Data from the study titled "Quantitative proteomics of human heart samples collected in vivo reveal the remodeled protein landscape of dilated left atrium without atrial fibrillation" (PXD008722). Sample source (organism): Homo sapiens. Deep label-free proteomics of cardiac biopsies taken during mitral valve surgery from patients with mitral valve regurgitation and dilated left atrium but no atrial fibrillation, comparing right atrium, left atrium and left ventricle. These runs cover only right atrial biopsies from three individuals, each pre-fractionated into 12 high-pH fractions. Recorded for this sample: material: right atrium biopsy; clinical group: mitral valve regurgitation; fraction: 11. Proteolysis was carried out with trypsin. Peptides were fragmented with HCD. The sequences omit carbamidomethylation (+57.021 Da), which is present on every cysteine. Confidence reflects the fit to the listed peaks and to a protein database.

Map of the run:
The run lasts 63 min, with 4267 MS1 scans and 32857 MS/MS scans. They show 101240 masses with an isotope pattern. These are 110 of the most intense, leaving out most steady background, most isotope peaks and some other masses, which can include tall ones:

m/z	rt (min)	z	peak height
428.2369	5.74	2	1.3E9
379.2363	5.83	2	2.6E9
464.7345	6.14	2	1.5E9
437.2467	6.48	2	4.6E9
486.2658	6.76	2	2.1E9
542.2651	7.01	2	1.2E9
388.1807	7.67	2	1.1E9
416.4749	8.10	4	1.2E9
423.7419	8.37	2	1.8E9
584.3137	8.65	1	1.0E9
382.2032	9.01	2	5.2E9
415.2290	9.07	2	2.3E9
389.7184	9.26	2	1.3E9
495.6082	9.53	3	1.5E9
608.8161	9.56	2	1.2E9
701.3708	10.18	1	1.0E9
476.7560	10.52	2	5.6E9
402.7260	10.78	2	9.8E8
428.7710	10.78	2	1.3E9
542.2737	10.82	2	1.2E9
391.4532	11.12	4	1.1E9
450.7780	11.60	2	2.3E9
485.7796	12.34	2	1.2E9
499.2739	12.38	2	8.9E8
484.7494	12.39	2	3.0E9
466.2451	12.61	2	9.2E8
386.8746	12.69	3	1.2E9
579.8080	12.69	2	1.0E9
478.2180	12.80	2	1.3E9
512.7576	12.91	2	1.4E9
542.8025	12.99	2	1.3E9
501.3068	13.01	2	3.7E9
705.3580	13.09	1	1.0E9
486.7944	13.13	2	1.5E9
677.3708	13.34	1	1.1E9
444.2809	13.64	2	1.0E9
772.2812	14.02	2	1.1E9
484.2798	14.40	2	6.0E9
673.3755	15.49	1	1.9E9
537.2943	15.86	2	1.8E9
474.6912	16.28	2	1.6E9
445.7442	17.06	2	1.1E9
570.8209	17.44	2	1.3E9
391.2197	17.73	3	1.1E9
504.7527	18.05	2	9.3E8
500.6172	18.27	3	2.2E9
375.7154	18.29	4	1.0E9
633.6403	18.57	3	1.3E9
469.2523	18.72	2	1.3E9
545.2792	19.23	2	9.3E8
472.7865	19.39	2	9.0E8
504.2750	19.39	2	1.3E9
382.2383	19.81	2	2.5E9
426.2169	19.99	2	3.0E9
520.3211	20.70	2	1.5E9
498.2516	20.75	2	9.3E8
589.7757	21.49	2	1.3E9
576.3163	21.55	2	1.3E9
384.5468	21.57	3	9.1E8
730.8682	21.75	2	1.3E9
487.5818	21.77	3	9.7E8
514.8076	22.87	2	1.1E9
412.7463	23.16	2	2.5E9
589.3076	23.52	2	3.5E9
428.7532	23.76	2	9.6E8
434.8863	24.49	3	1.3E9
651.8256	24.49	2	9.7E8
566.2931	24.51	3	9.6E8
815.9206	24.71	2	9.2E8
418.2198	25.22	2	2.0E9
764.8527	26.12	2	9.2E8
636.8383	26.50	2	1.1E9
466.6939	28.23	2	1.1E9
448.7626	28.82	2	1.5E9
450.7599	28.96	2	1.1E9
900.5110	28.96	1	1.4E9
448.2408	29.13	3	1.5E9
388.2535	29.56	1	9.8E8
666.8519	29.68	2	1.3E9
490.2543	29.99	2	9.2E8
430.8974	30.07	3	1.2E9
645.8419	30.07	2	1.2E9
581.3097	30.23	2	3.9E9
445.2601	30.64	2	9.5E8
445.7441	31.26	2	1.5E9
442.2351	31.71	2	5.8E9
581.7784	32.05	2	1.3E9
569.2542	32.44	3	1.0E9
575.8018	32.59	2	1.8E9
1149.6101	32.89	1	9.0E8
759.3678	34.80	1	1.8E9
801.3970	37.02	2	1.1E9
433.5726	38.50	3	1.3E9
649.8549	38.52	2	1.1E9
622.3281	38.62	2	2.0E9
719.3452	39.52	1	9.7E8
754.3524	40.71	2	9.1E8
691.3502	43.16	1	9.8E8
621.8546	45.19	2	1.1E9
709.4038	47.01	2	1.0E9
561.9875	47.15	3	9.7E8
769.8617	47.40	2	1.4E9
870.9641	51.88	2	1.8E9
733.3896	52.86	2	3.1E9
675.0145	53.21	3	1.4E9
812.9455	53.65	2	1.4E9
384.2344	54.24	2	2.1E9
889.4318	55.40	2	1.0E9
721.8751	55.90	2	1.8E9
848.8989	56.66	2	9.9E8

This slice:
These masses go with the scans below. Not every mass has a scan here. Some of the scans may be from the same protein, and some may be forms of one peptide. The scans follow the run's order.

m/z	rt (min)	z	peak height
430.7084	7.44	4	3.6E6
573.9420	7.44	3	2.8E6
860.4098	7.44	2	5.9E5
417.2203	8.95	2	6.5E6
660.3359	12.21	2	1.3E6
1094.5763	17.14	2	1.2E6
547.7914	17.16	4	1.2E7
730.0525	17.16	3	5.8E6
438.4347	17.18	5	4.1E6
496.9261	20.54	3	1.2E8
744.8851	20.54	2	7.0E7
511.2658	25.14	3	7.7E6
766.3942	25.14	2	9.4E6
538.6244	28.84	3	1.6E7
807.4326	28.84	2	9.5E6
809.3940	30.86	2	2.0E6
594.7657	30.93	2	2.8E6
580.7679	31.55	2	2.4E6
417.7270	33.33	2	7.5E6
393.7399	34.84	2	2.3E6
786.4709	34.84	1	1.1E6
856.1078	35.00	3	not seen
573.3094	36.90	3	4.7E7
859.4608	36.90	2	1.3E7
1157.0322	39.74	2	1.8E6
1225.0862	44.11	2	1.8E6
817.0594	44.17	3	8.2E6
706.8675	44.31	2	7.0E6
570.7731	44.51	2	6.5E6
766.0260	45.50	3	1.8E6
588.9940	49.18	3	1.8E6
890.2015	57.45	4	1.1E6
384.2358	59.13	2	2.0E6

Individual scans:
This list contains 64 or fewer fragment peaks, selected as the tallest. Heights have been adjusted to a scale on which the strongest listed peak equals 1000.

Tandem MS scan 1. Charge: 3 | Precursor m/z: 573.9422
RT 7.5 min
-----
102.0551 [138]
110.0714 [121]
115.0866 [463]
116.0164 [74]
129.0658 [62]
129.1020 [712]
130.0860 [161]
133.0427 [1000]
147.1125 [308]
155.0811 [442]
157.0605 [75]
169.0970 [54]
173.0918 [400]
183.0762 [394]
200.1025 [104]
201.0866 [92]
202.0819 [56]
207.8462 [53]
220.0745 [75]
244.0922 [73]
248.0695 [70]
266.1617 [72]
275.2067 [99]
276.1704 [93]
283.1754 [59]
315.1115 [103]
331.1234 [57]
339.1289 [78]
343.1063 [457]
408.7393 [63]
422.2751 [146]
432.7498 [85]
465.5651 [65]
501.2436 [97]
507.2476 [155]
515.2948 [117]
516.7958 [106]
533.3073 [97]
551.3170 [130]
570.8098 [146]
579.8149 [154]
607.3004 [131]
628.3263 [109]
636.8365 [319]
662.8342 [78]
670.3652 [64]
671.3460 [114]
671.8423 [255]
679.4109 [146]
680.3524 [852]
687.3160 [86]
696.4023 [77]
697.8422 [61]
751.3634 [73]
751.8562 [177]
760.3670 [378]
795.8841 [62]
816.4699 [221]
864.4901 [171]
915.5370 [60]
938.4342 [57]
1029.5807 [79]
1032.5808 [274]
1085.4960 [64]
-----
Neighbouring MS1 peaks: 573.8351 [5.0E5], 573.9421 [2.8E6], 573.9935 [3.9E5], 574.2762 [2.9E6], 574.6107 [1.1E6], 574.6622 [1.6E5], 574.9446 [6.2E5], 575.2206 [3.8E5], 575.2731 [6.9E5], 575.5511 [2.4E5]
Assignments:
  147.1125 y1
  275.2067 y2
  422.2751 y3
  551.3170 y4
  679.4109 y5
  816.4699 y6
  408.7393 y6^2
  915.5370 y7
  1029.5807 y8
  515.2948 y8^2
  579.8149 y9^2
  636.8365 y10^2
  680.3524 y11^2
  760.3670 y12^2
  507.2476 y12^3
  795.8841 y13^2
  201.0866 b2
  129.1020 y1-H2O
  130.0860 y1-NH3
  533.3073 y4-H2O
  570.8098 y9-H2O^2
  628.3263 y10-NH3^2
  671.3460 y11-H2O^2
  671.8423 y11-NH3^2
  751.3634 y12-H2O^2
  751.8562 y12-NH3^2
  183.0762 b2-H2O
  343.1063 b3-H2O
  102.0551 a1
  173.0918 a2
  202.0819 internal SN
  220.0745 internal CS-CO
  244.0922 internal NE
  248.0695 internal CS
  266.1617 internal HK
  276.1704 internal FK
  331.1234 internal SNE
  110.0714 Imm-H
  133.0427 Imm-C(cam)
Call: EACSNENVHKEFKK
Reliability: secure
Close rivals: none
From: RNA-binding protein FXR2 (FXR2, P51116)

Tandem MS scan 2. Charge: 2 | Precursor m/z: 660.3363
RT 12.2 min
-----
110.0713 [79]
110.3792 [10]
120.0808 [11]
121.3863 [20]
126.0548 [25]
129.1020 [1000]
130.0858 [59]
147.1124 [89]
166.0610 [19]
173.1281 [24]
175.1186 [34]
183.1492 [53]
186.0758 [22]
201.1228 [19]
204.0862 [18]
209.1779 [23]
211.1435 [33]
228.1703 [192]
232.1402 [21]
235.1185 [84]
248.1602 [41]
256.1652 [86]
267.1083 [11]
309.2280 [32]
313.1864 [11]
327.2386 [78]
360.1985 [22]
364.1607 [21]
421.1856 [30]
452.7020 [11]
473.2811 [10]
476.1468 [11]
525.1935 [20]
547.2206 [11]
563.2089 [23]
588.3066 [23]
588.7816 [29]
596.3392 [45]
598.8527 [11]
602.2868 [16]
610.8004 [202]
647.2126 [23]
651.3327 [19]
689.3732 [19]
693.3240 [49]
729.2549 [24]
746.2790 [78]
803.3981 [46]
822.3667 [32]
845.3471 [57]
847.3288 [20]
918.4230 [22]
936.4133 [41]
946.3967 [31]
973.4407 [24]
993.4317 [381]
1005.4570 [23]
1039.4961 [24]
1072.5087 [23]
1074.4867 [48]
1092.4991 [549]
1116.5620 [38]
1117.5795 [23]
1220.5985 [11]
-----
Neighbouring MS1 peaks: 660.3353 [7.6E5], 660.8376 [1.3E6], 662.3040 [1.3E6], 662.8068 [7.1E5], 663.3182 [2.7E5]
Assignments: no assignments
Call: no peptide assigned

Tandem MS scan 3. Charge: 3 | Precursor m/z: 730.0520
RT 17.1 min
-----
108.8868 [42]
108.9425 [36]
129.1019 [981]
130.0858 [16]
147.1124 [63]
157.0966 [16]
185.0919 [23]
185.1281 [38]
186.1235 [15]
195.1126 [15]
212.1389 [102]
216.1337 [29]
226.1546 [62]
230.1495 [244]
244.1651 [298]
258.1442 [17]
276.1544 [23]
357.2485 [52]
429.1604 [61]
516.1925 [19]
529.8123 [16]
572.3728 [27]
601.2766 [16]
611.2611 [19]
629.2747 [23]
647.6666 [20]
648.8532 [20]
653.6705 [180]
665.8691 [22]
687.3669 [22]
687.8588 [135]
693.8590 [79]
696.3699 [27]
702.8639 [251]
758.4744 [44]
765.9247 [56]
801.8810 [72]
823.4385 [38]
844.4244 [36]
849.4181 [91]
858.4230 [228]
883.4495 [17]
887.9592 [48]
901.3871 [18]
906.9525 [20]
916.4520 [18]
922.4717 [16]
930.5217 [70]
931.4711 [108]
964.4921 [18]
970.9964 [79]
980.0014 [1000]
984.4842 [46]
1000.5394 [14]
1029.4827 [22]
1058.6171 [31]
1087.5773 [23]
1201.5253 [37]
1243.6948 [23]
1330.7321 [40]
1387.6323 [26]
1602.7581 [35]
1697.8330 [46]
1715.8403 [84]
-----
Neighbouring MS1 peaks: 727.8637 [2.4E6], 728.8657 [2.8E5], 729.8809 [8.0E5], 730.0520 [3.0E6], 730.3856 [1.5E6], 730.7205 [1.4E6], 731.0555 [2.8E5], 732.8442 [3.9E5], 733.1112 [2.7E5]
Assignments:
  147.1124 y1
  244.1651 y2
  357.2485 y3
  572.3728 y5
  758.4744 y7
  930.5217 y9
  1058.6171 y10
  529.8123 y10^2
  1243.6948 y12
  1330.7321 y13
  665.8691 y13^2
  765.9247 y15^2
  823.4385 y16^2
  887.9592 y17^2
  931.4711 y18^2
  980.0014 y19^2
  653.6705 y19^3
  696.3699 y20^3
  230.1495 b2
  858.4230 b8
  916.4520 b18^2
  129.1019 y1-H2O
  130.0858 y1-NH3
  226.1546 y2-H2O
  922.4717 y18-H2O^2
  970.9964 y19-H2O^2
  212.1389 b2-H2O
  157.0966 internal PS-CO
  185.0919 internal PS
  186.1235 internal KG
  216.1337 internal SK
  258.1442 internal LSG
  429.1604 internal PSED
  516.1925 internal PSEDS
  629.2747 internal PSEDSL
Call: TKPSEDSLSGQKGDSVSKLPK
Reliability: secure
Close rivals: none
From: RNA-binding protein FXR2 (FXR2, P51116)

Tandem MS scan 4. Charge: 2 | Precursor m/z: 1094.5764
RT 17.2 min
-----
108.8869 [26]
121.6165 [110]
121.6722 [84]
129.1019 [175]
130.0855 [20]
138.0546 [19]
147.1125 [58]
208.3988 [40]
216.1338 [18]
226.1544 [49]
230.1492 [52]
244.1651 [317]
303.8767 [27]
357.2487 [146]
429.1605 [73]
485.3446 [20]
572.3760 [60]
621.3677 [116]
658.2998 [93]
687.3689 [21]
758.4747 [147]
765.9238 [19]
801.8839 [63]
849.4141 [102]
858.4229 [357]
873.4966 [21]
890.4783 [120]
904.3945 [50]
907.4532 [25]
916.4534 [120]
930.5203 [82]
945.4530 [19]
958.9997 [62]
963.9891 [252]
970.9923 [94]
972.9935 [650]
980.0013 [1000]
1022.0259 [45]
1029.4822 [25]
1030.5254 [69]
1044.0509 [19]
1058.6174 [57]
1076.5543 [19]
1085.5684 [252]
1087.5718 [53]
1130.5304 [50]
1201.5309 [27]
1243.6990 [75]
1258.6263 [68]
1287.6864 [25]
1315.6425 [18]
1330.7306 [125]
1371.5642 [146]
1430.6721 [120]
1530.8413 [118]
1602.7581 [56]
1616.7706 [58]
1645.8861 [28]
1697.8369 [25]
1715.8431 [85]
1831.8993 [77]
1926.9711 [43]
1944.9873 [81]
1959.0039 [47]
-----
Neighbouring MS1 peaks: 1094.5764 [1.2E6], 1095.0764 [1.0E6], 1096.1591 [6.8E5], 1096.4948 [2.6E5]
Same neutral mass as scan 3, at another charge and at about the same time. Recurring here: that scan's y5, y7, y9, y10, y12, y13, y15^2 and y19^2.
Assignments:
  147.1125 y1
  244.1651 y2
  357.2487 y3
  485.3446 y4
  572.3760 y5
  758.4747 y7
  873.4966 y8
  930.5203 y9
  1058.6174 y10
  1243.6990 y12
  1330.7306 y13
  1530.8413 y15
  765.9238 y15^2
  1645.8861 y16
  1959.0039 y19
  980.0013 y19^2
  1044.0509 y20^2
  230.1492 b2
  658.2998 b6
  858.4229 b8
  945.4530 b9
  1130.5304 b11
  1258.6263 b12
  1315.6425 b13
  1430.6721 b14
  1616.7706 b16
  1831.8993 b18
  916.4534 b18^2
  1944.9873 b19
  972.9935 b19^2
  129.1019 y1-H2O
  130.0855 y1-NH3
  226.1544 y2-H2O
  970.9923 y19-H2O^2
  907.4532 b18-H2O^2
  1926.9711 b19-H2O
  963.9891 b19-H2O^2
  1085.5684 precursor-H2O^2
  216.1338 internal SK
  429.1605 internal PSED
Call: TKPSEDSLSGQKGDSVSKLPK
Reliability: secure
Close rivals: none
From: RNA-binding protein FXR2 (FXR2, P51116)

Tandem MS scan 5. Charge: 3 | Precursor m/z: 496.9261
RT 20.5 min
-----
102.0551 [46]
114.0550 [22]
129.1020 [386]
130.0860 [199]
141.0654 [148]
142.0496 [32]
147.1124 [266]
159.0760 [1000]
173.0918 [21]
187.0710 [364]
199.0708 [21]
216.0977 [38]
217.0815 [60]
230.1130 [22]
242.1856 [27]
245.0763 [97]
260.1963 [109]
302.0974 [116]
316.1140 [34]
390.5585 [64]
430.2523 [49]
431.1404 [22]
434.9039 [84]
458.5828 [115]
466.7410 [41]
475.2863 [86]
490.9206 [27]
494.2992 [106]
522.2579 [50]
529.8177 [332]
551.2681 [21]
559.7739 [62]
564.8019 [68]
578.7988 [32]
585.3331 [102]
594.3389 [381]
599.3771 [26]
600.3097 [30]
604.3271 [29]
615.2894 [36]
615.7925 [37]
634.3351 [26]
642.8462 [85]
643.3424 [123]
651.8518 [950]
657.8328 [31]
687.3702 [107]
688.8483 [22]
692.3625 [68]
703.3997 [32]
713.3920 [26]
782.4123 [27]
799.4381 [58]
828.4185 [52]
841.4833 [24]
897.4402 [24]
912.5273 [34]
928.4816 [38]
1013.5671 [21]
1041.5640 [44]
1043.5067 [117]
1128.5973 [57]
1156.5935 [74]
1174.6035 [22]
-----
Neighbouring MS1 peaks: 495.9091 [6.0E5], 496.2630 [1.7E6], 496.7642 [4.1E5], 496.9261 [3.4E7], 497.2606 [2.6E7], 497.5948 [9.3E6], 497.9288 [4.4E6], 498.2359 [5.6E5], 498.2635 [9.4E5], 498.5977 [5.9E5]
Assignments:
  147.1124 y1
  260.1963 y2
  475.2863 y4
  604.3271 y5
  703.3997 y6
  430.2523 y7^2
  494.2992 y8^2
  529.8177 y9^2
  594.3389 y10^2
  651.8518 y11^2
  434.9039 y11^3
  687.3702 y12^2
  458.5828 y12^3
  187.0710 b2
  302.0974 b3
  431.1404 b4
  615.2894 b11^2
  129.1020 y1-H2O
  130.0860 y1-NH3
  242.1856 y2-H2O
  841.4833 y7-H2O
  585.3331 y10-H2O^2
  642.8462 y11-H2O^2
  643.3424 y11-NH3^2
  159.0760 a2
  490.9206 precursor-H2O^3
  199.0708 internal ES-H2O
  216.0977 internal SQ
  217.0815 internal ES
  245.0763 internal DE
  316.1140 internal ADE
  102.0551 Imm-E
  615.7925 b11^2 isotope
Call: DADEAKRVESQLK
Reliability: secure
Close rivals: none
From: Aspartate aminotransferase, mitochondrial (GOT2, P00505)

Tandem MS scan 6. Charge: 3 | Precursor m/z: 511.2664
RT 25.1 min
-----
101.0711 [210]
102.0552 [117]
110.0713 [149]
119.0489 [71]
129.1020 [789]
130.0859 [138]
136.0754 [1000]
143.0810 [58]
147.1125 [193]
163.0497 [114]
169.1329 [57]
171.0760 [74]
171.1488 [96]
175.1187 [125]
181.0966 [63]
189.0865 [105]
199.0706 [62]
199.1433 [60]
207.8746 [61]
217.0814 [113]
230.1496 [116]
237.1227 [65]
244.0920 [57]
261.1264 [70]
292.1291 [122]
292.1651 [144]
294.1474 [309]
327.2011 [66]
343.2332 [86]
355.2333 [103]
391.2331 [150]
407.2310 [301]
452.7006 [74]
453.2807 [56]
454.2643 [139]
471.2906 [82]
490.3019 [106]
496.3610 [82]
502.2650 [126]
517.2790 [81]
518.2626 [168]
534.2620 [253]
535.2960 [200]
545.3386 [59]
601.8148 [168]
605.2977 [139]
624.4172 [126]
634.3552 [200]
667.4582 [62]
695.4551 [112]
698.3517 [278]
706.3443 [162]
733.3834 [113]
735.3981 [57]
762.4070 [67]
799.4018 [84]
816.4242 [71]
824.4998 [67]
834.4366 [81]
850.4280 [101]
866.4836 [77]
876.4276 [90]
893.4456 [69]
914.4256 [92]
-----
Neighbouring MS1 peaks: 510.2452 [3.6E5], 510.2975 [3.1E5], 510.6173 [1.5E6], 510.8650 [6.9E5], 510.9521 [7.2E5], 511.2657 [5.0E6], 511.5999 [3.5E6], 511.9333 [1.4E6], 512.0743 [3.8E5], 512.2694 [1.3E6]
Assignments:
  147.1125 y1
  294.1474 y2
  407.2310 y3
  698.3517 y5
  799.4018 y6
  914.4256 y7
  292.1651 b2
  391.2331 b3
  490.3019 b4
  733.3834 b6
  834.4366 b7
  129.1020 y1-H2O
  130.0859 y1-NH3
  230.1496 y2-CH4SO
  343.2332 y3-CH4SO
  471.2906 y4-CH4SO
  517.2790 y4-H2O
  518.2626 y4-NH3
  634.3552 y5-CH4SO
  735.3981 y6-CH4SO
  850.4280 y7-CH4SO
  816.4242 b7-H2O
  327.2011 internal VVQ
  101.0711 Imm-Q
  136.0754 Imm-Y
Call: YKVVQDTYQIM[+15.9949]K
Reliability: secure
Close rivals: none
From: Hepatocyte growth factor-regulated tyrosine kinase substrate (HGS, O14964)

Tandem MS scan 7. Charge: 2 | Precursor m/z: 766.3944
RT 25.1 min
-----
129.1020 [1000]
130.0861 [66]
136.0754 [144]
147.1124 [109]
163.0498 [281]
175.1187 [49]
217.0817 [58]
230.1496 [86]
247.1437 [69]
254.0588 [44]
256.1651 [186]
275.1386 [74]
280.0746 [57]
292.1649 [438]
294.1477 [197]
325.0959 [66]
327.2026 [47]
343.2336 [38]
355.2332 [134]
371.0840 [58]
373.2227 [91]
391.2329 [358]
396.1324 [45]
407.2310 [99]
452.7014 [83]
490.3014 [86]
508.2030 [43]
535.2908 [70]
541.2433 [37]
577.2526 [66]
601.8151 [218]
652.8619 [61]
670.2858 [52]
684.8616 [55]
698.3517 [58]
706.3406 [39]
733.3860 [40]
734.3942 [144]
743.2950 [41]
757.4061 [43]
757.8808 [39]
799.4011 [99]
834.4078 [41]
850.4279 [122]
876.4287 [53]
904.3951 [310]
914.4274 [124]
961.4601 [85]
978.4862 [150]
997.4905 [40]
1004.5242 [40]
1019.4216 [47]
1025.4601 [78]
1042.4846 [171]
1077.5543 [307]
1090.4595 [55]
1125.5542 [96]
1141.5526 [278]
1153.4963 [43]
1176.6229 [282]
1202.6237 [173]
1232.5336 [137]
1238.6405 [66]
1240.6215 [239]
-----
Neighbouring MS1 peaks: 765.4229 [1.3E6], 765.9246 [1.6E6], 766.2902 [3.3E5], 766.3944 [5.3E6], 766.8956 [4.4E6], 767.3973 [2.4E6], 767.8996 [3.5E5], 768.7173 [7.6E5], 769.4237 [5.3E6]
Same neutral mass as scan 6, in a different charge state and at about the same time. The peaks in common include scan 6's b4, b6, y1, y2, y3, y5, y6 and y7.
Assignments:
  147.1124 y1
  294.1477 y2
  407.2310 y3
  535.2908 y4
  698.3517 y5
  799.4011 y6
  914.4274 y7
  1042.4846 y8
  1141.5526 y9
  1240.6215 y10
  684.8616 y11^2
  292.1649 b2
  391.2329 b3
  490.3014 b4
  733.3860 b6
  997.4905 b8
  1125.5542 b9
  1238.6405 b10
  129.1020 y1-H2O
  130.0861 y1-NH3
  230.1496 y2-CH4SO
  343.2336 y3-CH4SO
  850.4279 y7-CH4SO
  978.4862 y8-CH4SO
  1025.4601 y8-NH3
  1077.5543 y9-CH4SO
  1176.6229 y10-CH4SO
  652.8619 y11-CH4SO^2
  275.1386 b2-NH3
  373.2227 b3-H2O
  734.3942 precursor-CH4SO^2
  757.8808 precursor-NH3^2
  327.2026 internal VVQ
  508.2030 internal QDTY
  136.0754 Imm-Y
Call: YKVVQDTYQIM[+15.9949]K
Reliability: secure
Close rivals: none
From: Hepatocyte growth factor-regulated tyrosine kinase substrate (HGS, O14964)

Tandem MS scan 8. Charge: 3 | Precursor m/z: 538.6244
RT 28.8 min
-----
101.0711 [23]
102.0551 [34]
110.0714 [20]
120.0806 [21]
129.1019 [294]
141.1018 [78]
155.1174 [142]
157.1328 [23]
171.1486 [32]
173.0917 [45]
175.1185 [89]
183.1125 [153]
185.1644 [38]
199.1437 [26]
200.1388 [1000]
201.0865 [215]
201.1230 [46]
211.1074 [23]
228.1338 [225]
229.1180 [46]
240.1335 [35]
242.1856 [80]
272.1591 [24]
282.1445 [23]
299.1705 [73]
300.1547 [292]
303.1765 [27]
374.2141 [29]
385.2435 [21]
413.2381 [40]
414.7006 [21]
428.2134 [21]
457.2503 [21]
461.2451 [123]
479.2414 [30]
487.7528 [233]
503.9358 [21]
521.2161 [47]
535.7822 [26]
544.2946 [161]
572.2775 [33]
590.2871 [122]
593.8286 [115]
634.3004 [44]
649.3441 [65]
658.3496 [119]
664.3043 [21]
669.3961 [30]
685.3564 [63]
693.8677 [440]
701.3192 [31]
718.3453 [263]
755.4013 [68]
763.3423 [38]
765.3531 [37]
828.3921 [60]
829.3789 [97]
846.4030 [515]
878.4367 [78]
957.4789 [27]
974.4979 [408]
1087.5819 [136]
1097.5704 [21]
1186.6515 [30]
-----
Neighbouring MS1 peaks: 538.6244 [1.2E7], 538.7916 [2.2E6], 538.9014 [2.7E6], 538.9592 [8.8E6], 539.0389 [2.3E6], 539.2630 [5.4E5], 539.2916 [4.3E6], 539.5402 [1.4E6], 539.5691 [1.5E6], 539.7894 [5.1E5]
Assignments:
  175.1185 y1
  303.1765 y2
  374.2141 y3
  461.2451 y4
  590.2871 y5
  718.3453 y6
  846.4030 y7
  974.4979 y8
  487.7528 y8^2
  1087.5819 y9
  544.2946 y9^2
  1186.6515 y10
  593.8286 y10^2
  658.3496 y11^2
  693.8677 y12^2
  228.1338 b2
  299.1705 b3
  428.2134 b4
  572.2775 y5-H2O
  701.3192 y6-NH3
  828.3921 y7-H2O
  829.3789 y7-NH3
  414.7006 y7-H2O^2
  957.4789 y8-NH3
  479.2414 y8-NH3^2
  535.7822 y9-NH3^2
  649.3441 y11-H2O^2
  685.3564 y12-NH3^2
  211.1074 b2-NH3
  282.1445 b3-NH3
  200.1388 a2
  173.0917 internal AE-CO
  201.0865 internal AE
  201.1230 internal EV-CO
  229.1180 internal EV
  242.1856 internal IK
  300.1547 internal AEV
  413.2381 internal IAEV
  101.0711 Imm-Q
  102.0551 Imm-E
Call: NIAEVIKQQESAQR
Reliability: secure
Close rivals: none
From: Leiomodin-2 (LMOD2, Q6P5Q4)

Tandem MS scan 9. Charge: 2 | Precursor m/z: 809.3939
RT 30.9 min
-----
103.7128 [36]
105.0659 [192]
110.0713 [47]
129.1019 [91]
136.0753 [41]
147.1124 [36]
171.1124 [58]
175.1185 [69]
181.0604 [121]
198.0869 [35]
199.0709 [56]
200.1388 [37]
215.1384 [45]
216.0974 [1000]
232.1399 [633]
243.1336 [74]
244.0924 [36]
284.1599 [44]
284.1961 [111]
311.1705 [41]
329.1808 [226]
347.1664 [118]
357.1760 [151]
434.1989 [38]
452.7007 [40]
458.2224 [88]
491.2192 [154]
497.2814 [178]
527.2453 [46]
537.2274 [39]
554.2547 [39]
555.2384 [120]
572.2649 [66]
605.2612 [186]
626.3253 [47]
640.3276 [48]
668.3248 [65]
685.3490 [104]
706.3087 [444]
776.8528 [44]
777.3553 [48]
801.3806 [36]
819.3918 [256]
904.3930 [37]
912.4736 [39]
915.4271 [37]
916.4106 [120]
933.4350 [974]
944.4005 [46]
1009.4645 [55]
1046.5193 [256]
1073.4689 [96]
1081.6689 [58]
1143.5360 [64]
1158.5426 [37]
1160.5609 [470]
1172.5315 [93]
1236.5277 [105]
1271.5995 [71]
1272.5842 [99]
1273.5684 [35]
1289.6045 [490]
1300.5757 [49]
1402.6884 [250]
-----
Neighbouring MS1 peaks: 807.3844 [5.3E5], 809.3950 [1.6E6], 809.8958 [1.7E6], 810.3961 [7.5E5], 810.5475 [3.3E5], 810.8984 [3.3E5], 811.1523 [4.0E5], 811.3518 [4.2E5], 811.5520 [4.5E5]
Assignments:
  175.1185 y1
  232.1399 y2
  347.1664 y3
  434.1989 y4
  491.2192 y5
  605.2612 y6
  706.3087 y7
  819.3918 y8
  933.4350 y9
  1046.5193 y10
  1160.5609 y11
  1289.6045 y12
  1402.6884 y13
  216.0974 b2
  329.1808 b3
  458.2224 b4
  572.2649 b5
  685.3490 b6
  912.4736 b8
  801.3806 y8-H2O
  915.4271 y9-H2O
  916.4106 y9-NH3
  1143.5360 y11-NH3
  1272.5842 y12-NH3
  198.0869 b2-H2O
  199.0709 b2-NH3
  311.1705 b3-H2O
  554.2547 b5-H2O
  555.2384 b5-NH3
  668.3248 b6-NH3
  215.1384 internal LT
  243.1336 internal IE
  244.0924 internal EN
  357.1760 internal IEN
Call: SQIENINLTNGSN[+0.9840]GR
Reliability: secure
Close rivals: none
From: Leiomodin-2 (LMOD2, Q6P5Q4)

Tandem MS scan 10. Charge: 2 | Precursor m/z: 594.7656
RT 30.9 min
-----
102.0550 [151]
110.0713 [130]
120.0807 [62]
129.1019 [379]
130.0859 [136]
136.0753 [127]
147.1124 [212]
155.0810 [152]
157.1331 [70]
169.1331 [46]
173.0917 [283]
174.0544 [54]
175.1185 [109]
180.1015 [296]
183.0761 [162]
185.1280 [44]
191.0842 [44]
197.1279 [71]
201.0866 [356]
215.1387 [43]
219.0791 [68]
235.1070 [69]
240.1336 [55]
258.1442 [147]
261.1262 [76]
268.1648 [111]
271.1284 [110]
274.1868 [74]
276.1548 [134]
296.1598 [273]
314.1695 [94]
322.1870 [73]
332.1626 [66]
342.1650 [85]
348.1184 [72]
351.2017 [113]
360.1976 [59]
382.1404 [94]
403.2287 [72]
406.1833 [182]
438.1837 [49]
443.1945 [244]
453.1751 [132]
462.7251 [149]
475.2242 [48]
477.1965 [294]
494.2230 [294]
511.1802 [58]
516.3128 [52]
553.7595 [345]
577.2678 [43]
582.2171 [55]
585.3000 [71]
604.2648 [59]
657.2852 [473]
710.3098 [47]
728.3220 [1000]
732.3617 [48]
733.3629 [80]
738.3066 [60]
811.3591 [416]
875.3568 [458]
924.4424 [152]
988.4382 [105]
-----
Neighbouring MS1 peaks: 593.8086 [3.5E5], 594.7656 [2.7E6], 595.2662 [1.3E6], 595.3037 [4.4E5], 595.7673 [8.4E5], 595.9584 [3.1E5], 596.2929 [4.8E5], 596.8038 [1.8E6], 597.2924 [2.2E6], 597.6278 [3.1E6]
Assignments:
  147.1124 y1
  276.1548 y2
  494.2230 y3
  657.2852 y4
  728.3220 y5
  875.3568 y6
  438.1837 y6^2
  988.4382 y7
  201.0866 b2
  314.1695 b3
  129.1019 y1-H2O
  130.0859 y1-NH3
  258.1442 y2-H2O
  477.1965 y3-NH3
  710.3098 y5-H2O
  811.3591 y6-CH4SO
  406.1833 y6-CH4SO^2
  924.4424 y7-CH4SO
  183.0761 b2-H2O
  296.1598 b3-H2O
  443.1945 b4-H2O
  102.0550 a1
  173.0917 a2
  157.1331 internal AL-CO
  185.1280 internal AL
  191.0842 internal M[+15.9949]A-CO
  219.0791 internal M[+15.9949]A
  235.1070 internal AY
  261.1262 internal LM[+15.9949]
  332.1626 internal ALM[+15.9949]
  348.1184 internal W[+31.9898]E
  382.1404 internal YW[+31.9898]
  453.1751 internal AYW[+31.9898]
  511.1802 internal YW[+31.9898]E
  582.2171 internal AYW[+31.9898]E
  136.0753 Imm-Y
Call: EALM[+15.9949]AYW[+31.9898]EK
Reliability: probable
Close rivals: none
From: Leiomodin-2 (LMOD2, Q6P5Q4)

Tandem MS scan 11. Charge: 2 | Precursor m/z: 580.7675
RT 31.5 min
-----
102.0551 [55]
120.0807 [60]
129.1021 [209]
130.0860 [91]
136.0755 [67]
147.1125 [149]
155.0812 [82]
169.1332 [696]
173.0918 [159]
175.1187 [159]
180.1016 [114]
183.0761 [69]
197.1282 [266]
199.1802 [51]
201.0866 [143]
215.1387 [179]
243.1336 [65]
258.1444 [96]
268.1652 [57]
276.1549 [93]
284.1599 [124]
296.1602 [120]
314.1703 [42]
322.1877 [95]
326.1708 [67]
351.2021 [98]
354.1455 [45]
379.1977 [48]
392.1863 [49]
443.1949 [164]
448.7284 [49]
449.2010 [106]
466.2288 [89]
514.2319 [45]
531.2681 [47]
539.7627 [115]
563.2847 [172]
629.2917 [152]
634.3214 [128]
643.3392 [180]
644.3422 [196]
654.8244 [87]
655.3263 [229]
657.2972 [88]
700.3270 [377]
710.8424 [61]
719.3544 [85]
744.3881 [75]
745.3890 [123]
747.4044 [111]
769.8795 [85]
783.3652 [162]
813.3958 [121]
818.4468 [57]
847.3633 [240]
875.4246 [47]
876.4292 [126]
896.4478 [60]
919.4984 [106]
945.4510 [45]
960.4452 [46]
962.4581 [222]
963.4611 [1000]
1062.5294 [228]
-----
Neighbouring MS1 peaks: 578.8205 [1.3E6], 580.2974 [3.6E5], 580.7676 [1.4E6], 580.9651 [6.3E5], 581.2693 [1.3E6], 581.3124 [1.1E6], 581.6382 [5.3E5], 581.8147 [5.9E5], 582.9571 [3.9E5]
Against scan 10, the neutral mass is about 28.00 Da lighter. Recurring here: that scan's b2, b3, y1 and y2. Shifted by that mass: scan 10's y3 to 466.2288, y4 to 629.2917, y5 to 700.3270, y6 to 847.3633, y7 to 960.4452.
Assignments:
  147.1125 y1
  276.1549 y2
  466.2288 y3
  629.2917 y4
  700.3270 y5
  847.3633 y6
  960.4452 y7
  201.0866 b2
  314.1703 b3
  129.1021 y1-H2O
  130.0860 y1-NH3
  258.1444 y2-H2O
  449.2010 y3-NH3
  783.3652 y6-CH4SO
  896.4478 y7-CH4SO
  183.0761 b2-H2O
  296.1602 b3-H2O
  443.1949 b4-H2O
  514.2319 b5-H2O
  102.0551 a1
  173.0918 a2
  136.0755 Imm-Y
Call: EALM[+15.9949]AYW[+3.9949]EK
Reliability: probable
Close rivals: none
From: Leiomodin-2 (LMOD2, Q6P5Q4)

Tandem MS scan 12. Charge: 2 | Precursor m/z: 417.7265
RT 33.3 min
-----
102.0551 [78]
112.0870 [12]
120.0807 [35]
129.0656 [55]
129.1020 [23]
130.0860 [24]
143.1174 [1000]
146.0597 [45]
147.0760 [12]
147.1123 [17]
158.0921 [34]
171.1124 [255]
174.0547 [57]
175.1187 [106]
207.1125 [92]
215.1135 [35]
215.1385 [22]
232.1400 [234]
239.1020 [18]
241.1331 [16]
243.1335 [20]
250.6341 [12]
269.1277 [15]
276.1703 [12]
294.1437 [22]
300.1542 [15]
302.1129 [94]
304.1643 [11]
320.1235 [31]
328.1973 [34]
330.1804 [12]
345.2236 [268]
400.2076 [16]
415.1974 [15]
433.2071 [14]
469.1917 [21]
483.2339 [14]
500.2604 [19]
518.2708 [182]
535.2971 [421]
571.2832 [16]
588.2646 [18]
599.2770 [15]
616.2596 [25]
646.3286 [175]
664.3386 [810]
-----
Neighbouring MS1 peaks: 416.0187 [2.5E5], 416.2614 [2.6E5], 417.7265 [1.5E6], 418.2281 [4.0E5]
Assignments:
  175.1187 y1
  232.1400 y2
  345.2236 y3
  535.2971 y4
  664.3386 y5
  171.1124 b2
  300.1542 b3
  158.0921 y1-NH3
  215.1135 y2-NH3
  328.1973 y3-NH3
  518.2708 y4-NH3
  646.3286 y5-H2O
  143.1174 a2
  215.1385 internal LE-CO
  243.1335 internal LE
  276.1703 internal W[+3.9949]L-CO
  302.1129 internal EW[+3.9949]-H2O
  304.1643 internal W[+3.9949]L
  320.1235 internal EW[+3.9949]
  415.1974 internal LEW[+3.9949]-H2O
  433.2071 internal LEW[+3.9949]
  102.0551 Imm-E
  112.0870 Imm-R-NH3
Call: GLEW[+3.9949]LGR
Reliability: uncertain
Close rivals: GLEW[+3.9949]IGR, uncertain
Leucine and isoleucine cannot be told apart here.
From: Immunoglobulin heavy variable 6-1 (IGHV6-1, A0A0B4J1U7) (or a close relative)

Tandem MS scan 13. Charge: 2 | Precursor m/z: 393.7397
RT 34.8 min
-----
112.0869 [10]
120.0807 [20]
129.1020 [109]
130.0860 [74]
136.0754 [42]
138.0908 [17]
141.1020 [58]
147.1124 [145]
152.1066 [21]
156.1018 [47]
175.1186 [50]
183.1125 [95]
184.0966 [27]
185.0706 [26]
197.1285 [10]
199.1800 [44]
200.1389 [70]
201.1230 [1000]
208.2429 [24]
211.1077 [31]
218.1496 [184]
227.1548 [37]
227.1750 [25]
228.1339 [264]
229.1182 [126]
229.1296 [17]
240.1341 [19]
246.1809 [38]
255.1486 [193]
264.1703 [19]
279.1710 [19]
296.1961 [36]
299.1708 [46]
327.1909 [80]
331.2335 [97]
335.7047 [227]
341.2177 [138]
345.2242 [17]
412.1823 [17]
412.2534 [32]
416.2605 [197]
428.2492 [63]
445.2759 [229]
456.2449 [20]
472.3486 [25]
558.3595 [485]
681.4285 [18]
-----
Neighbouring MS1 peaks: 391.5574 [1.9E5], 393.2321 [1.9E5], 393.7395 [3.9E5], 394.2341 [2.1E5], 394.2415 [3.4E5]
Assignments:
  147.1124 y1
  218.1496 y2
  331.2335 y3
  445.2759 y4
  558.3595 y5
  229.1182 b2
  456.2449 b4
  129.1020 y1-H2O
  130.0860 y1-NH3
  200.1389 y2-H2O
  428.2492 y4-NH3
  211.1077 b2-H2O
  201.1230 a2
  199.1800 internal LI-CO
  227.1750 internal LI
  228.1339 internal IN
  299.1708 internal NLA
  341.2177 internal LIN
  412.2534 internal INLA
Call: DLINLAK
Reliability: probable
Close rivals: none
From: rRNA 2'-O-methyltransferase fibrillarin (FBL, P22087)

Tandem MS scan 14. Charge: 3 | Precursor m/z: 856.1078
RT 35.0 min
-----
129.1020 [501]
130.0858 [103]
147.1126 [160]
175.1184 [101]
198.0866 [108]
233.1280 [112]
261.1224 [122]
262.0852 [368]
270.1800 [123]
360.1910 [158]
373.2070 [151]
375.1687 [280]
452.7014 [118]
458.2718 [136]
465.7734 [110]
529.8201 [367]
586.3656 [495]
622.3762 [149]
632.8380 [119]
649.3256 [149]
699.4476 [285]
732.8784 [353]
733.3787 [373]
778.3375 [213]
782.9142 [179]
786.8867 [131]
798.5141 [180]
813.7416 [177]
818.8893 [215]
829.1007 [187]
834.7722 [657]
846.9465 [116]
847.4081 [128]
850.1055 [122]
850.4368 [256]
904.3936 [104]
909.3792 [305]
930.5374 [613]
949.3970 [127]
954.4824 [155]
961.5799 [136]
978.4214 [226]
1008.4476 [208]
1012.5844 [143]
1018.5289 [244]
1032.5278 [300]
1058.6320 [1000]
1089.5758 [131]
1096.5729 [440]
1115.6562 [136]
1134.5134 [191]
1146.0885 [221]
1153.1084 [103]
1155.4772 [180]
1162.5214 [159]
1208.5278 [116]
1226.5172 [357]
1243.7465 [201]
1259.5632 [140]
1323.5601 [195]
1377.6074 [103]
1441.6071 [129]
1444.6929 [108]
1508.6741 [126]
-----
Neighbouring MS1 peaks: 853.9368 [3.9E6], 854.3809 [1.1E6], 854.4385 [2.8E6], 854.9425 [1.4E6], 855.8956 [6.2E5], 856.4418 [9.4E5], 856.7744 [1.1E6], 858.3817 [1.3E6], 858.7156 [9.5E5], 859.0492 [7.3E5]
Assignments:
  147.1126 y1
  586.3656 y5
  699.4476 y6
  798.5141 y7
  961.5799 y8
  1058.6320 y9
  529.8201 y9^2
  1243.7465 y11
  622.3762 y11^2
  1018.5289 y18^2
  1096.5729 y20^2
  1153.1084 y21^2
  262.0852 b2
  375.1687 b3
  1208.5278 b11
  1323.5601 b12
  1508.6741 b14
  129.1020 y1-H2O
  130.0858 y1-NH3
  198.0866 b2-CH4SO
  1259.5632 b12-CH4SO
  834.7722 precursor-CH4SO^3
  850.1055 precursor-H2O^3
  850.4368 precursor-NH3^3
  270.1800 internal LGV
  360.1910 internal PYV
Call: M[+15.9949]NLGVGAYRDDN[+0.9840]GKPYVLPSVRK
Reliability: secure
Close rivals: none
From: Aspartate aminotransferase, mitochondrial (GOT2, P00505)

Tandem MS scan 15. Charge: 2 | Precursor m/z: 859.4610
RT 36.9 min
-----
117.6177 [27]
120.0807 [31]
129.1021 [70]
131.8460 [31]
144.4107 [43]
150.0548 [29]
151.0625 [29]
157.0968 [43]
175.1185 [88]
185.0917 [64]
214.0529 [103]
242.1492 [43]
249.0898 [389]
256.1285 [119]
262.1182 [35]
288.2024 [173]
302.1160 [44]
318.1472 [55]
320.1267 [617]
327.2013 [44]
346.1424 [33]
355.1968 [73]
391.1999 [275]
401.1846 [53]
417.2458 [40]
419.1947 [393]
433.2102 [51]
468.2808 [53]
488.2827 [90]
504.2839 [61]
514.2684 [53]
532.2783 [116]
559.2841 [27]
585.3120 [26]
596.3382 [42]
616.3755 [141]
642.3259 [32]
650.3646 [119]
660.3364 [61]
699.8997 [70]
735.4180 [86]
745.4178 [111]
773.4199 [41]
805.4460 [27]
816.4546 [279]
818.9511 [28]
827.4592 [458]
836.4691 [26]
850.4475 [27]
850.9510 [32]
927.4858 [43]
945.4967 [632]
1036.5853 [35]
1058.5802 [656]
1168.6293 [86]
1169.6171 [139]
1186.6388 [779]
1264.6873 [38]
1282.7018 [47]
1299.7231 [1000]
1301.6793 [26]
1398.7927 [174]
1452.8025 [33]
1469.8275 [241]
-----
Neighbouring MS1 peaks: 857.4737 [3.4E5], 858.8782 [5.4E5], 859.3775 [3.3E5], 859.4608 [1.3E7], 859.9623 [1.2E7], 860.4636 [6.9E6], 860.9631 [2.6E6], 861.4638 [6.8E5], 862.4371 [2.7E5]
Assignments:
  175.1185 y1
  288.2024 y2
  417.2458 y3
  488.2827 y4
  616.3755 y5
  745.4178 y6
  816.4546 y7
  945.4967 y8
  1058.5802 y9
  1186.6388 y10
  1299.7231 y11
  650.3646 y11^2
  1398.7927 y12
  699.8997 y12^2
  1469.8275 y13
  735.4180 y13^2
  249.0898 b2
  320.1267 b3
  419.1947 b4
  532.2783 b5
  660.3364 b6
  773.4199 b7
  1301.6793 b12
  927.4858 y8-H2O
  1168.6293 y10-H2O
  1169.6171 y10-NH3
  585.3120 y10-NH3^2
  1282.7018 y11-NH3
  1452.8025 y13-NH3
  185.0917 b2-CH4SO
  256.1285 b3-CH4SO
  302.1160 b3-H2O
  355.1968 b4-CH4SO
  401.1846 b4-H2O
  468.2808 b5-CH4SO
  514.2684 b5-H2O
  596.3382 b6-CH4SO
  642.3259 b6-H2O
  391.1999 a4
  504.2839 a5
  827.4592 precursor-CH4SO^2
  850.4475 precursor-H2O^2
  850.9510 precursor-NH3^2
  242.1492 internal LQ
  318.1472 internal M[+15.9949]AV
Call: TM[+15.9949]AVLQIEAEKAELR
Reliability: secure
Close rivals: none
From: NADH dehydrogenase [ubiquinone] 1 beta subcomplex subunit 5, mitochondrial (NDUFB5, O43674)

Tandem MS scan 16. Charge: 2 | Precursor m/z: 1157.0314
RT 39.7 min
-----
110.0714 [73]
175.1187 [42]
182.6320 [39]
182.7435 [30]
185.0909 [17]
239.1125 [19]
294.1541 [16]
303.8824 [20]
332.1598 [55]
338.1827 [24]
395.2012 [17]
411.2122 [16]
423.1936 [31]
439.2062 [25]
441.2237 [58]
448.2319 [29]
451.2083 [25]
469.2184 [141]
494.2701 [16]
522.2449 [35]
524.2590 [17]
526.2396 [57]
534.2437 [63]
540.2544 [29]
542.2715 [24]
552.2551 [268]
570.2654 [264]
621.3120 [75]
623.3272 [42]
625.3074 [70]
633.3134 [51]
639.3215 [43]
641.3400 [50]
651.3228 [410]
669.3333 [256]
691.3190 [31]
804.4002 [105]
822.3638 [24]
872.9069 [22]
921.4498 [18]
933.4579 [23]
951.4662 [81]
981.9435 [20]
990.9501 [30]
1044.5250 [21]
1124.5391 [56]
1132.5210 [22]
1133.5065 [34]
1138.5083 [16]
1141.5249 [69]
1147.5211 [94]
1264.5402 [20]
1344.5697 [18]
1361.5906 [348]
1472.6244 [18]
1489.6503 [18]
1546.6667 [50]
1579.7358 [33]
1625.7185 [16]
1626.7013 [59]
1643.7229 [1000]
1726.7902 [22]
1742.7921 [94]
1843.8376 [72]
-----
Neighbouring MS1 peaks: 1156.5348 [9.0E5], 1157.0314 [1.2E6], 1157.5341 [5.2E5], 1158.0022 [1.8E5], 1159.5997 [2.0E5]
Assignments: no assignments
Call: not identified

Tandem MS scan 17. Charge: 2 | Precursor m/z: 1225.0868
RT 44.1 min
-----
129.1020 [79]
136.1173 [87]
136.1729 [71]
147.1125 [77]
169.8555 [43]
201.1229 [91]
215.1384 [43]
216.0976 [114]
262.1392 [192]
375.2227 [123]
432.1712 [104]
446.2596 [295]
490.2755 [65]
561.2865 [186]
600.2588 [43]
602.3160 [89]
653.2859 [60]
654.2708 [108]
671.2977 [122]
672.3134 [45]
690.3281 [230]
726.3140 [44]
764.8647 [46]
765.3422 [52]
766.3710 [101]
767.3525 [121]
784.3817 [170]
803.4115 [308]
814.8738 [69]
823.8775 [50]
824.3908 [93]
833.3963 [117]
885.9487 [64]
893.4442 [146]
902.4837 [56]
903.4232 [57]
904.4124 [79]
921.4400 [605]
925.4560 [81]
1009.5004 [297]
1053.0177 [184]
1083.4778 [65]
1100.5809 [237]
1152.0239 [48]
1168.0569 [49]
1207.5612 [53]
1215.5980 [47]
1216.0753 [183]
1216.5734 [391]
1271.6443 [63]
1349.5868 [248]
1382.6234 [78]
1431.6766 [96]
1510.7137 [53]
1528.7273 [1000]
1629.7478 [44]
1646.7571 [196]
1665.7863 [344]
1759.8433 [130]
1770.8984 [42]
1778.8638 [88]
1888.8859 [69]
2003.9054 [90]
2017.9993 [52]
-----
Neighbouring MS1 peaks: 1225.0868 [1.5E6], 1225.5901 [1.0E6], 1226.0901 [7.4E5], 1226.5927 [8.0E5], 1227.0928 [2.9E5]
Assignments:
  147.1125 y1
  262.1392 y2
  375.2227 y3
  446.2596 y4
  561.2865 y5
  690.3281 y6
  803.4115 y7
  902.4837 y8
  1100.5809 y10
  1271.6443 y12
  1431.6766 y13
  1528.7273 y14
  764.8647 y14^2
  1665.7863 y15
  833.3963 y15^2
  1778.8638 y16
  925.4560 y17^2
  2017.9993 y19
  1009.5004 y19^2
  1053.0177 y20^2
  1168.0569 y22^2
  216.0976 b2
  432.1712 b4
  600.2588 b6
  671.2977 b7
  784.3817 b8
  921.4400 b9
  1349.5868 b13
  1646.7571 b16
  823.8775 b16^2
  1759.8433 b17
  1888.8859 b18
  2003.9054 b19
  1152.0239 b22^2
  129.1020 y1-H2O
  672.3134 y6-H2O
  1510.7137 y14-H2O
  824.3908 y15-H2O^2
  653.2859 b7-H2O
  654.2708 b7-NH3
  766.3710 b8-H2O
  767.3525 b8-NH3
  903.4232 b9-H2O
  904.4124 b9-NH3
  765.3422 b15-H2O^2
  814.8738 b16-H2O^2
  893.4442 a9
  1216.0753 precursor-H2O^2
  1216.5734 precursor-NH3^2
  201.1229 internal TV
  490.2755 internal PAAIH
Call: NTESPAAIHPCGNPTVIEDALDK
Reliability: secure
Close rivals: none
From: Leiomodin-2 (LMOD2, Q6P5Q4)

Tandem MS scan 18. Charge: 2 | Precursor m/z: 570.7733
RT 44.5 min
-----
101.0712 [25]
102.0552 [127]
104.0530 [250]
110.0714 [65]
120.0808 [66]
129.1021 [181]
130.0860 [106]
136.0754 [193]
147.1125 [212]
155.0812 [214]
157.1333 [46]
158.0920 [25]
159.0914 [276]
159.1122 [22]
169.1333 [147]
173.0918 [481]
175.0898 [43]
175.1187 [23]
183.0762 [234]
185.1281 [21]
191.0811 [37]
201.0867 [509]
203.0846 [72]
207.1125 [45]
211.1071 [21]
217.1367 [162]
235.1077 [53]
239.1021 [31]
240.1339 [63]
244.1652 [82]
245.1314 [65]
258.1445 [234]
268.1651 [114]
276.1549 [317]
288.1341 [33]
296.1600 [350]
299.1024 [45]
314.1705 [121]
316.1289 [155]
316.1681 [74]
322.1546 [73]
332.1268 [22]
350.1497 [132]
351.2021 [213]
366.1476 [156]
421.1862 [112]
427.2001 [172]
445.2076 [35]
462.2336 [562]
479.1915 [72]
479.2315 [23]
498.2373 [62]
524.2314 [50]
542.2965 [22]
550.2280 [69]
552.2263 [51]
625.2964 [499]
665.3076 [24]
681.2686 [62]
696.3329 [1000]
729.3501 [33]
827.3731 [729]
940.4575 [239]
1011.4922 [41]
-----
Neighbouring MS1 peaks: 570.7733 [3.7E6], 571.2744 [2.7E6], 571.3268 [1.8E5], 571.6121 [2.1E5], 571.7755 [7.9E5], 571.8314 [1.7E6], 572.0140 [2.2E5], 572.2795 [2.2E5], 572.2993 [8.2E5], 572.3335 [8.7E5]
Compared with scan 11, this peptide measures about 19.99 Da lighter. Recurring here: scan 11's b2, b3, y1 and y2. Shifted by that mass: that scan's y6 to 827.3731, y7 to 940.4575.
Assignments:
  147.1125 y1
  276.1549 y2
  462.2336 y3
  625.2964 y4
  696.3329 y5
  827.3731 y6
  940.4575 y7
  1011.4922 y8
  201.0867 b2
  314.1705 b3
  445.2076 b4
  129.1021 y1-H2O
  130.0860 y1-NH3
  258.1445 y2-H2O
  183.0762 b2-H2O
  296.1600 b3-H2O
  427.2001 b4-H2O
  498.2373 b5-H2O
  102.0552 a1
  173.0918 a2
  157.1333 internal AL-CO
  175.0898 internal MA-CO
  185.1281 internal AL
  203.0846 internal MA
  207.1125 internal AY-CO
  217.1367 internal LM-CO
  235.1077 internal AY
  245.1314 internal LM
  288.1341 internal WE-CO
  316.1289 internal WE
  316.1681 internal ALM
  322.1546 internal YW-CO
  350.1497 internal YW
  366.1476 internal MAY
  421.1862 internal AYW
  479.1915 internal YWE
  479.2315 internal LMAY
  550.2280 internal AYWE
  552.2263 internal MAYW
  104.0530 Imm-M
  136.0754 Imm-Y
  159.0914 Imm-W
Call: EALMAYWEK
Reliability: secure
Close rivals: none
From: Leiomodin-2 (LMOD2, Q6P5Q4)

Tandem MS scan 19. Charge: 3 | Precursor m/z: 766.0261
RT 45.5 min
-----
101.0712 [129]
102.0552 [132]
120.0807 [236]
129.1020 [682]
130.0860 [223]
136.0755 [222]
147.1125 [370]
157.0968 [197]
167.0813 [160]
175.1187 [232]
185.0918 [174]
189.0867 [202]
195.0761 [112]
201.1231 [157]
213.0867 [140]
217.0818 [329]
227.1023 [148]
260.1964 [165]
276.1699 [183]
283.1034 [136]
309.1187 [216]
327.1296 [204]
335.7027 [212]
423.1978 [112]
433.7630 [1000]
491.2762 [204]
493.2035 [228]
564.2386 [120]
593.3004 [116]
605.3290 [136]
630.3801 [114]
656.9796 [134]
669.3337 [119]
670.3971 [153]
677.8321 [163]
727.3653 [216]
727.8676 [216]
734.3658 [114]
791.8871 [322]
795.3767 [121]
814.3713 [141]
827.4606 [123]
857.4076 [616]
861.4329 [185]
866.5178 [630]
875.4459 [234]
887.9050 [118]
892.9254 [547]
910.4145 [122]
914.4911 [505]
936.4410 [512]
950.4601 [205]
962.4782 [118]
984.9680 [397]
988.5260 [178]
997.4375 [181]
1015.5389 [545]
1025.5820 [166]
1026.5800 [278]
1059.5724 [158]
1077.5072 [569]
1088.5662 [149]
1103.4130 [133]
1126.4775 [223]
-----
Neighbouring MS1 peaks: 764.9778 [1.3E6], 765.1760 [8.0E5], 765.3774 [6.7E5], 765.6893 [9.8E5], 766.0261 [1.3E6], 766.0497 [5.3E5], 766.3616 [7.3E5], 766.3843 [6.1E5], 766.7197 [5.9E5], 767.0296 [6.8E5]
Assignments:
  175.1187 y1
  593.3004 y5
  795.3767 y7
  910.4145 y8
  997.4375 y9
  1126.4775 y10
  814.3713 y14^2
  887.9050 y15^2
  423.1978 b4
  669.3337 b6
  201.1231 a2
  102.0552 Imm-E
  120.0807 Imm-F
Call: VEGHVFPEFKESDAMFAAER
Reliability: probable
Close rivals: none
From: Hepatocyte growth factor-regulated tyrosine kinase substrate (HGS, O14964)

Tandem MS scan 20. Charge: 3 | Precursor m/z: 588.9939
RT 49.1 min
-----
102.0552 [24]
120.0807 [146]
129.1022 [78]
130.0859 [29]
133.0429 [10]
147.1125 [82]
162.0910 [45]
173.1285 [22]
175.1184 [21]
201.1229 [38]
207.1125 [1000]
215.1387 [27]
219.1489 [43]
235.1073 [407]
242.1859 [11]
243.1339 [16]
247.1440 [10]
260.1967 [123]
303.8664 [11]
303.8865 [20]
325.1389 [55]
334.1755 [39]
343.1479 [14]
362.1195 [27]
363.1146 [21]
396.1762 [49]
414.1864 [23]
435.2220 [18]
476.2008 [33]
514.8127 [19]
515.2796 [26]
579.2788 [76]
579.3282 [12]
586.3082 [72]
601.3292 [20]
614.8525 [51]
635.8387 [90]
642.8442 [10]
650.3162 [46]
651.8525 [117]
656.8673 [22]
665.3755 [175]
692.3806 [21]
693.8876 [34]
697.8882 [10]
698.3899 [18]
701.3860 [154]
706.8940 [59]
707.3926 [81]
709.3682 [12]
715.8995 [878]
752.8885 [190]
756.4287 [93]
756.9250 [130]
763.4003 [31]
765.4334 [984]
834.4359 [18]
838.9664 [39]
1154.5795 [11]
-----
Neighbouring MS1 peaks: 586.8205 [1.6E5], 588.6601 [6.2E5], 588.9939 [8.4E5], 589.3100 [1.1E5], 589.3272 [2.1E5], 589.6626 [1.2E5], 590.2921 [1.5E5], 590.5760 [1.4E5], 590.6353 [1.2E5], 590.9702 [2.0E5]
Assignments: no assignments
Call: no reliable match

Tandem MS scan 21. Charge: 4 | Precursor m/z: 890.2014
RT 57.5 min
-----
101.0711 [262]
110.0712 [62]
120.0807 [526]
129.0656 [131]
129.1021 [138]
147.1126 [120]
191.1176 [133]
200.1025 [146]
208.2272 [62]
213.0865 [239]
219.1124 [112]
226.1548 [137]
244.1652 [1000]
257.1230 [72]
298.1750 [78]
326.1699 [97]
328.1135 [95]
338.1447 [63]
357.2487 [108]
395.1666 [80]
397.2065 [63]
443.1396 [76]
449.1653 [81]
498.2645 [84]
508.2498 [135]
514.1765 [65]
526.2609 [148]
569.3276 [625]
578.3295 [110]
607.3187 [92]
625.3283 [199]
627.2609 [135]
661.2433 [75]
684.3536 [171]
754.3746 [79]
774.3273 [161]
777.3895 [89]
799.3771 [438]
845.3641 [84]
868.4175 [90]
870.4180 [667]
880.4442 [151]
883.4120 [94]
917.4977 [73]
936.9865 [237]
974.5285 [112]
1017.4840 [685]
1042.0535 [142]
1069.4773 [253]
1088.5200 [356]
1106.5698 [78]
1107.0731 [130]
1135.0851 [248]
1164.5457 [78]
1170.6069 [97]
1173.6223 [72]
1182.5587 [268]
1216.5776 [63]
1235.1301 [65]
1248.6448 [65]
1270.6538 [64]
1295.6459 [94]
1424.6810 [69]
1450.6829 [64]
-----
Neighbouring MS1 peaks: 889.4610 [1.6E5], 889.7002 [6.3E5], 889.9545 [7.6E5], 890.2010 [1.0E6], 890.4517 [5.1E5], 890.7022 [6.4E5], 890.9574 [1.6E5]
Assignments:
  147.1126 y1
  244.1652 y2
  357.2487 y3
  569.3276 y5
  684.3536 y6
  799.3771 y7
  870.4180 y8
  1017.4840 y9
  1088.5200 y10
  1216.5776 y11
  526.2609 b7
  625.3283 b8
  754.3746 b9
  883.4120 b10
  1069.4773 b12
  1182.5587 b13
  1295.6459 b14
  1424.6810 b15
  880.4442 b18^2
  936.9865 b19^2
  1042.0535 b21^2
  1106.5698 b22^2
  1135.0851 b23^2
  1170.6069 b24^2
  129.1021 y1-H2O
  226.1548 y2-H2O
  338.1447 b5-H2O
  395.1666 b6-H2O
  508.2498 b7-H2O
  607.3187 b8-H2O
  1164.5457 b13-H2O
  498.2645 a7
  129.0656 internal GA
  191.1176 internal AF-CO
  200.1025 internal AQ
  213.0865 internal DP
  219.1124 internal AF
  257.1230 internal GAQ
  326.1699 internal PDI
  328.1135 internal DDP
  397.2065 internal PLEG
  443.1396 internal DDPD
  449.1653 internal FADD
  101.0711 Imm-Q
  110.0712 Imm-H
  120.0807 Imm-F
  1107.0731 b22^2 isotope
Call: SGPGGGLVEEGELIEVVHLPLEGAQAFADDPDIPK at M+2
Reliability: secure
Close rivals: none
From: Uridine diphosphate glucose pyrophosphatase NUDT14 (NUDT14, O95848)

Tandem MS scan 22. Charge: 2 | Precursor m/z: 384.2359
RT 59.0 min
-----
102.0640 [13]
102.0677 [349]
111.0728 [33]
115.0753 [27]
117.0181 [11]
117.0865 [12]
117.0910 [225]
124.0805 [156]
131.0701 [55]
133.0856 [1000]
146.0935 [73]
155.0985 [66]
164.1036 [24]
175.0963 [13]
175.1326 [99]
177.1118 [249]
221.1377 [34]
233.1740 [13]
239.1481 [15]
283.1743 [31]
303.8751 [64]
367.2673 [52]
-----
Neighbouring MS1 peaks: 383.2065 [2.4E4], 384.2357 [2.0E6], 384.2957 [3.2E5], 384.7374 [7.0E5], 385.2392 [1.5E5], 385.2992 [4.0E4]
Assignments: no assignments
Call: no confident match

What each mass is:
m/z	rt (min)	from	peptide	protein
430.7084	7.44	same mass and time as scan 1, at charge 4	EACSNENVHKEFKK	FXR2
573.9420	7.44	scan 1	EACSNENVHKEFKK	FXR2
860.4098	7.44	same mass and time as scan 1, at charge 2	EACSNENVHKEFKK	FXR2
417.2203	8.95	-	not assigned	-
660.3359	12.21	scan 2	not assigned	-
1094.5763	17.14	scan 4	TKPSEDSLSGQKGDSVSKLPK	FXR2
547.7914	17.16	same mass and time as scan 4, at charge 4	TKPSEDSLSGQKGDSVSKLPK	FXR2
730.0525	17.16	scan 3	TKPSEDSLSGQKGDSVSKLPK	FXR2
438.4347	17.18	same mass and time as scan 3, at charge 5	TKPSEDSLSGQKGDSVSKLPK	FXR2
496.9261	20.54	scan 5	DADEAKRVESQLK	GOT2
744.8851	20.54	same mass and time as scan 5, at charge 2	DADEAKRVESQLK	GOT2
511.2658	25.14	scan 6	YKVVQDTYQIM[+15.9949]K	HGS
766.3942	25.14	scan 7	YKVVQDTYQIM[+15.9949]K	HGS
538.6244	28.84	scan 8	NIAEVIKQQESAQR	LMOD2
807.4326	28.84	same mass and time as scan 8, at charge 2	NIAEVIKQQESAQR	LMOD2
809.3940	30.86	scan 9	SQIENINLTNGSN[+0.9840]GR	LMOD2
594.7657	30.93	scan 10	EALM[+15.9949]AYW[+31.9898]EK	LMOD2
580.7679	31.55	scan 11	EALM[+15.9949]AYW[+3.9949]EK	LMOD2
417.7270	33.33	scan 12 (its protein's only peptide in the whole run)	GLEW[+3.9949]LGR (I or L uncertain)	IGHV6-1 (or a close relative) (rests on one peptide)
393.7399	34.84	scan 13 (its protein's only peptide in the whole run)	DLINLAK	FBL (rests on one peptide)
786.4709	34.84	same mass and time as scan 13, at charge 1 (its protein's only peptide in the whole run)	DLINLAK	FBL (rests on one peptide)
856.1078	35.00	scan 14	M[+15.9949]NLGVGAYRDDN[+0.9840]GKPYVLPSVRK	GOT2
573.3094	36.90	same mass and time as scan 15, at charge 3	TM[+15.9949]AVLQIEAEKAELR	NDUFB5
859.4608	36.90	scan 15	TM[+15.9949]AVLQIEAEKAELR	NDUFB5
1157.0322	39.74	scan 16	not assigned	-
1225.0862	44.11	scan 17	NTESPAAIHPCGNPTVIEDALDK	LMOD2
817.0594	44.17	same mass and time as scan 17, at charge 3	NTESPAAIHPCGNPTVIEDALDK	LMOD2
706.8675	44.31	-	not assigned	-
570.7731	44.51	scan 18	EALMAYWEK	LMOD2
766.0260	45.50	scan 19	VEGHVFPEFKESDAMFAAER	HGS
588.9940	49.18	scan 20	not assigned	-
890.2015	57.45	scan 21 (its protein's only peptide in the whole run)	SGPGGGLVEEGELIEVVHLPLEGAQAFADDPDIPK at M+2	NUDT14 (rests on one peptide)
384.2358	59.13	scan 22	not assigned	-

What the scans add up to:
- Scans 1, 3 and 4: 2 peptides of RNA-binding protein FXR2 (FXR2, P51116). These scans cover residues 149-162 and 631-651 of its 673 residues.
- Scans 5 and 14: 2 peptides of Aspartate aminotransferase, mitochondrial (GOT2, P00505). These scans cover residues 60-82 and 297-309 of its 430 residues.
- Scans 6, 7 and 19: 2 peptides of Hepatocyte growth factor-regulated tyrosine kinase substrate (HGS, O14964). These scans cover residues 125-156 of its 777 residues.
- Scans 8, 9, 10, 11, 17 and 18: 4 peptides of Leiomodin-2 (LMOD2, Q6P5Q4). These scans cover residues 67-75, 168-205 and 458-471 of its 547 residues.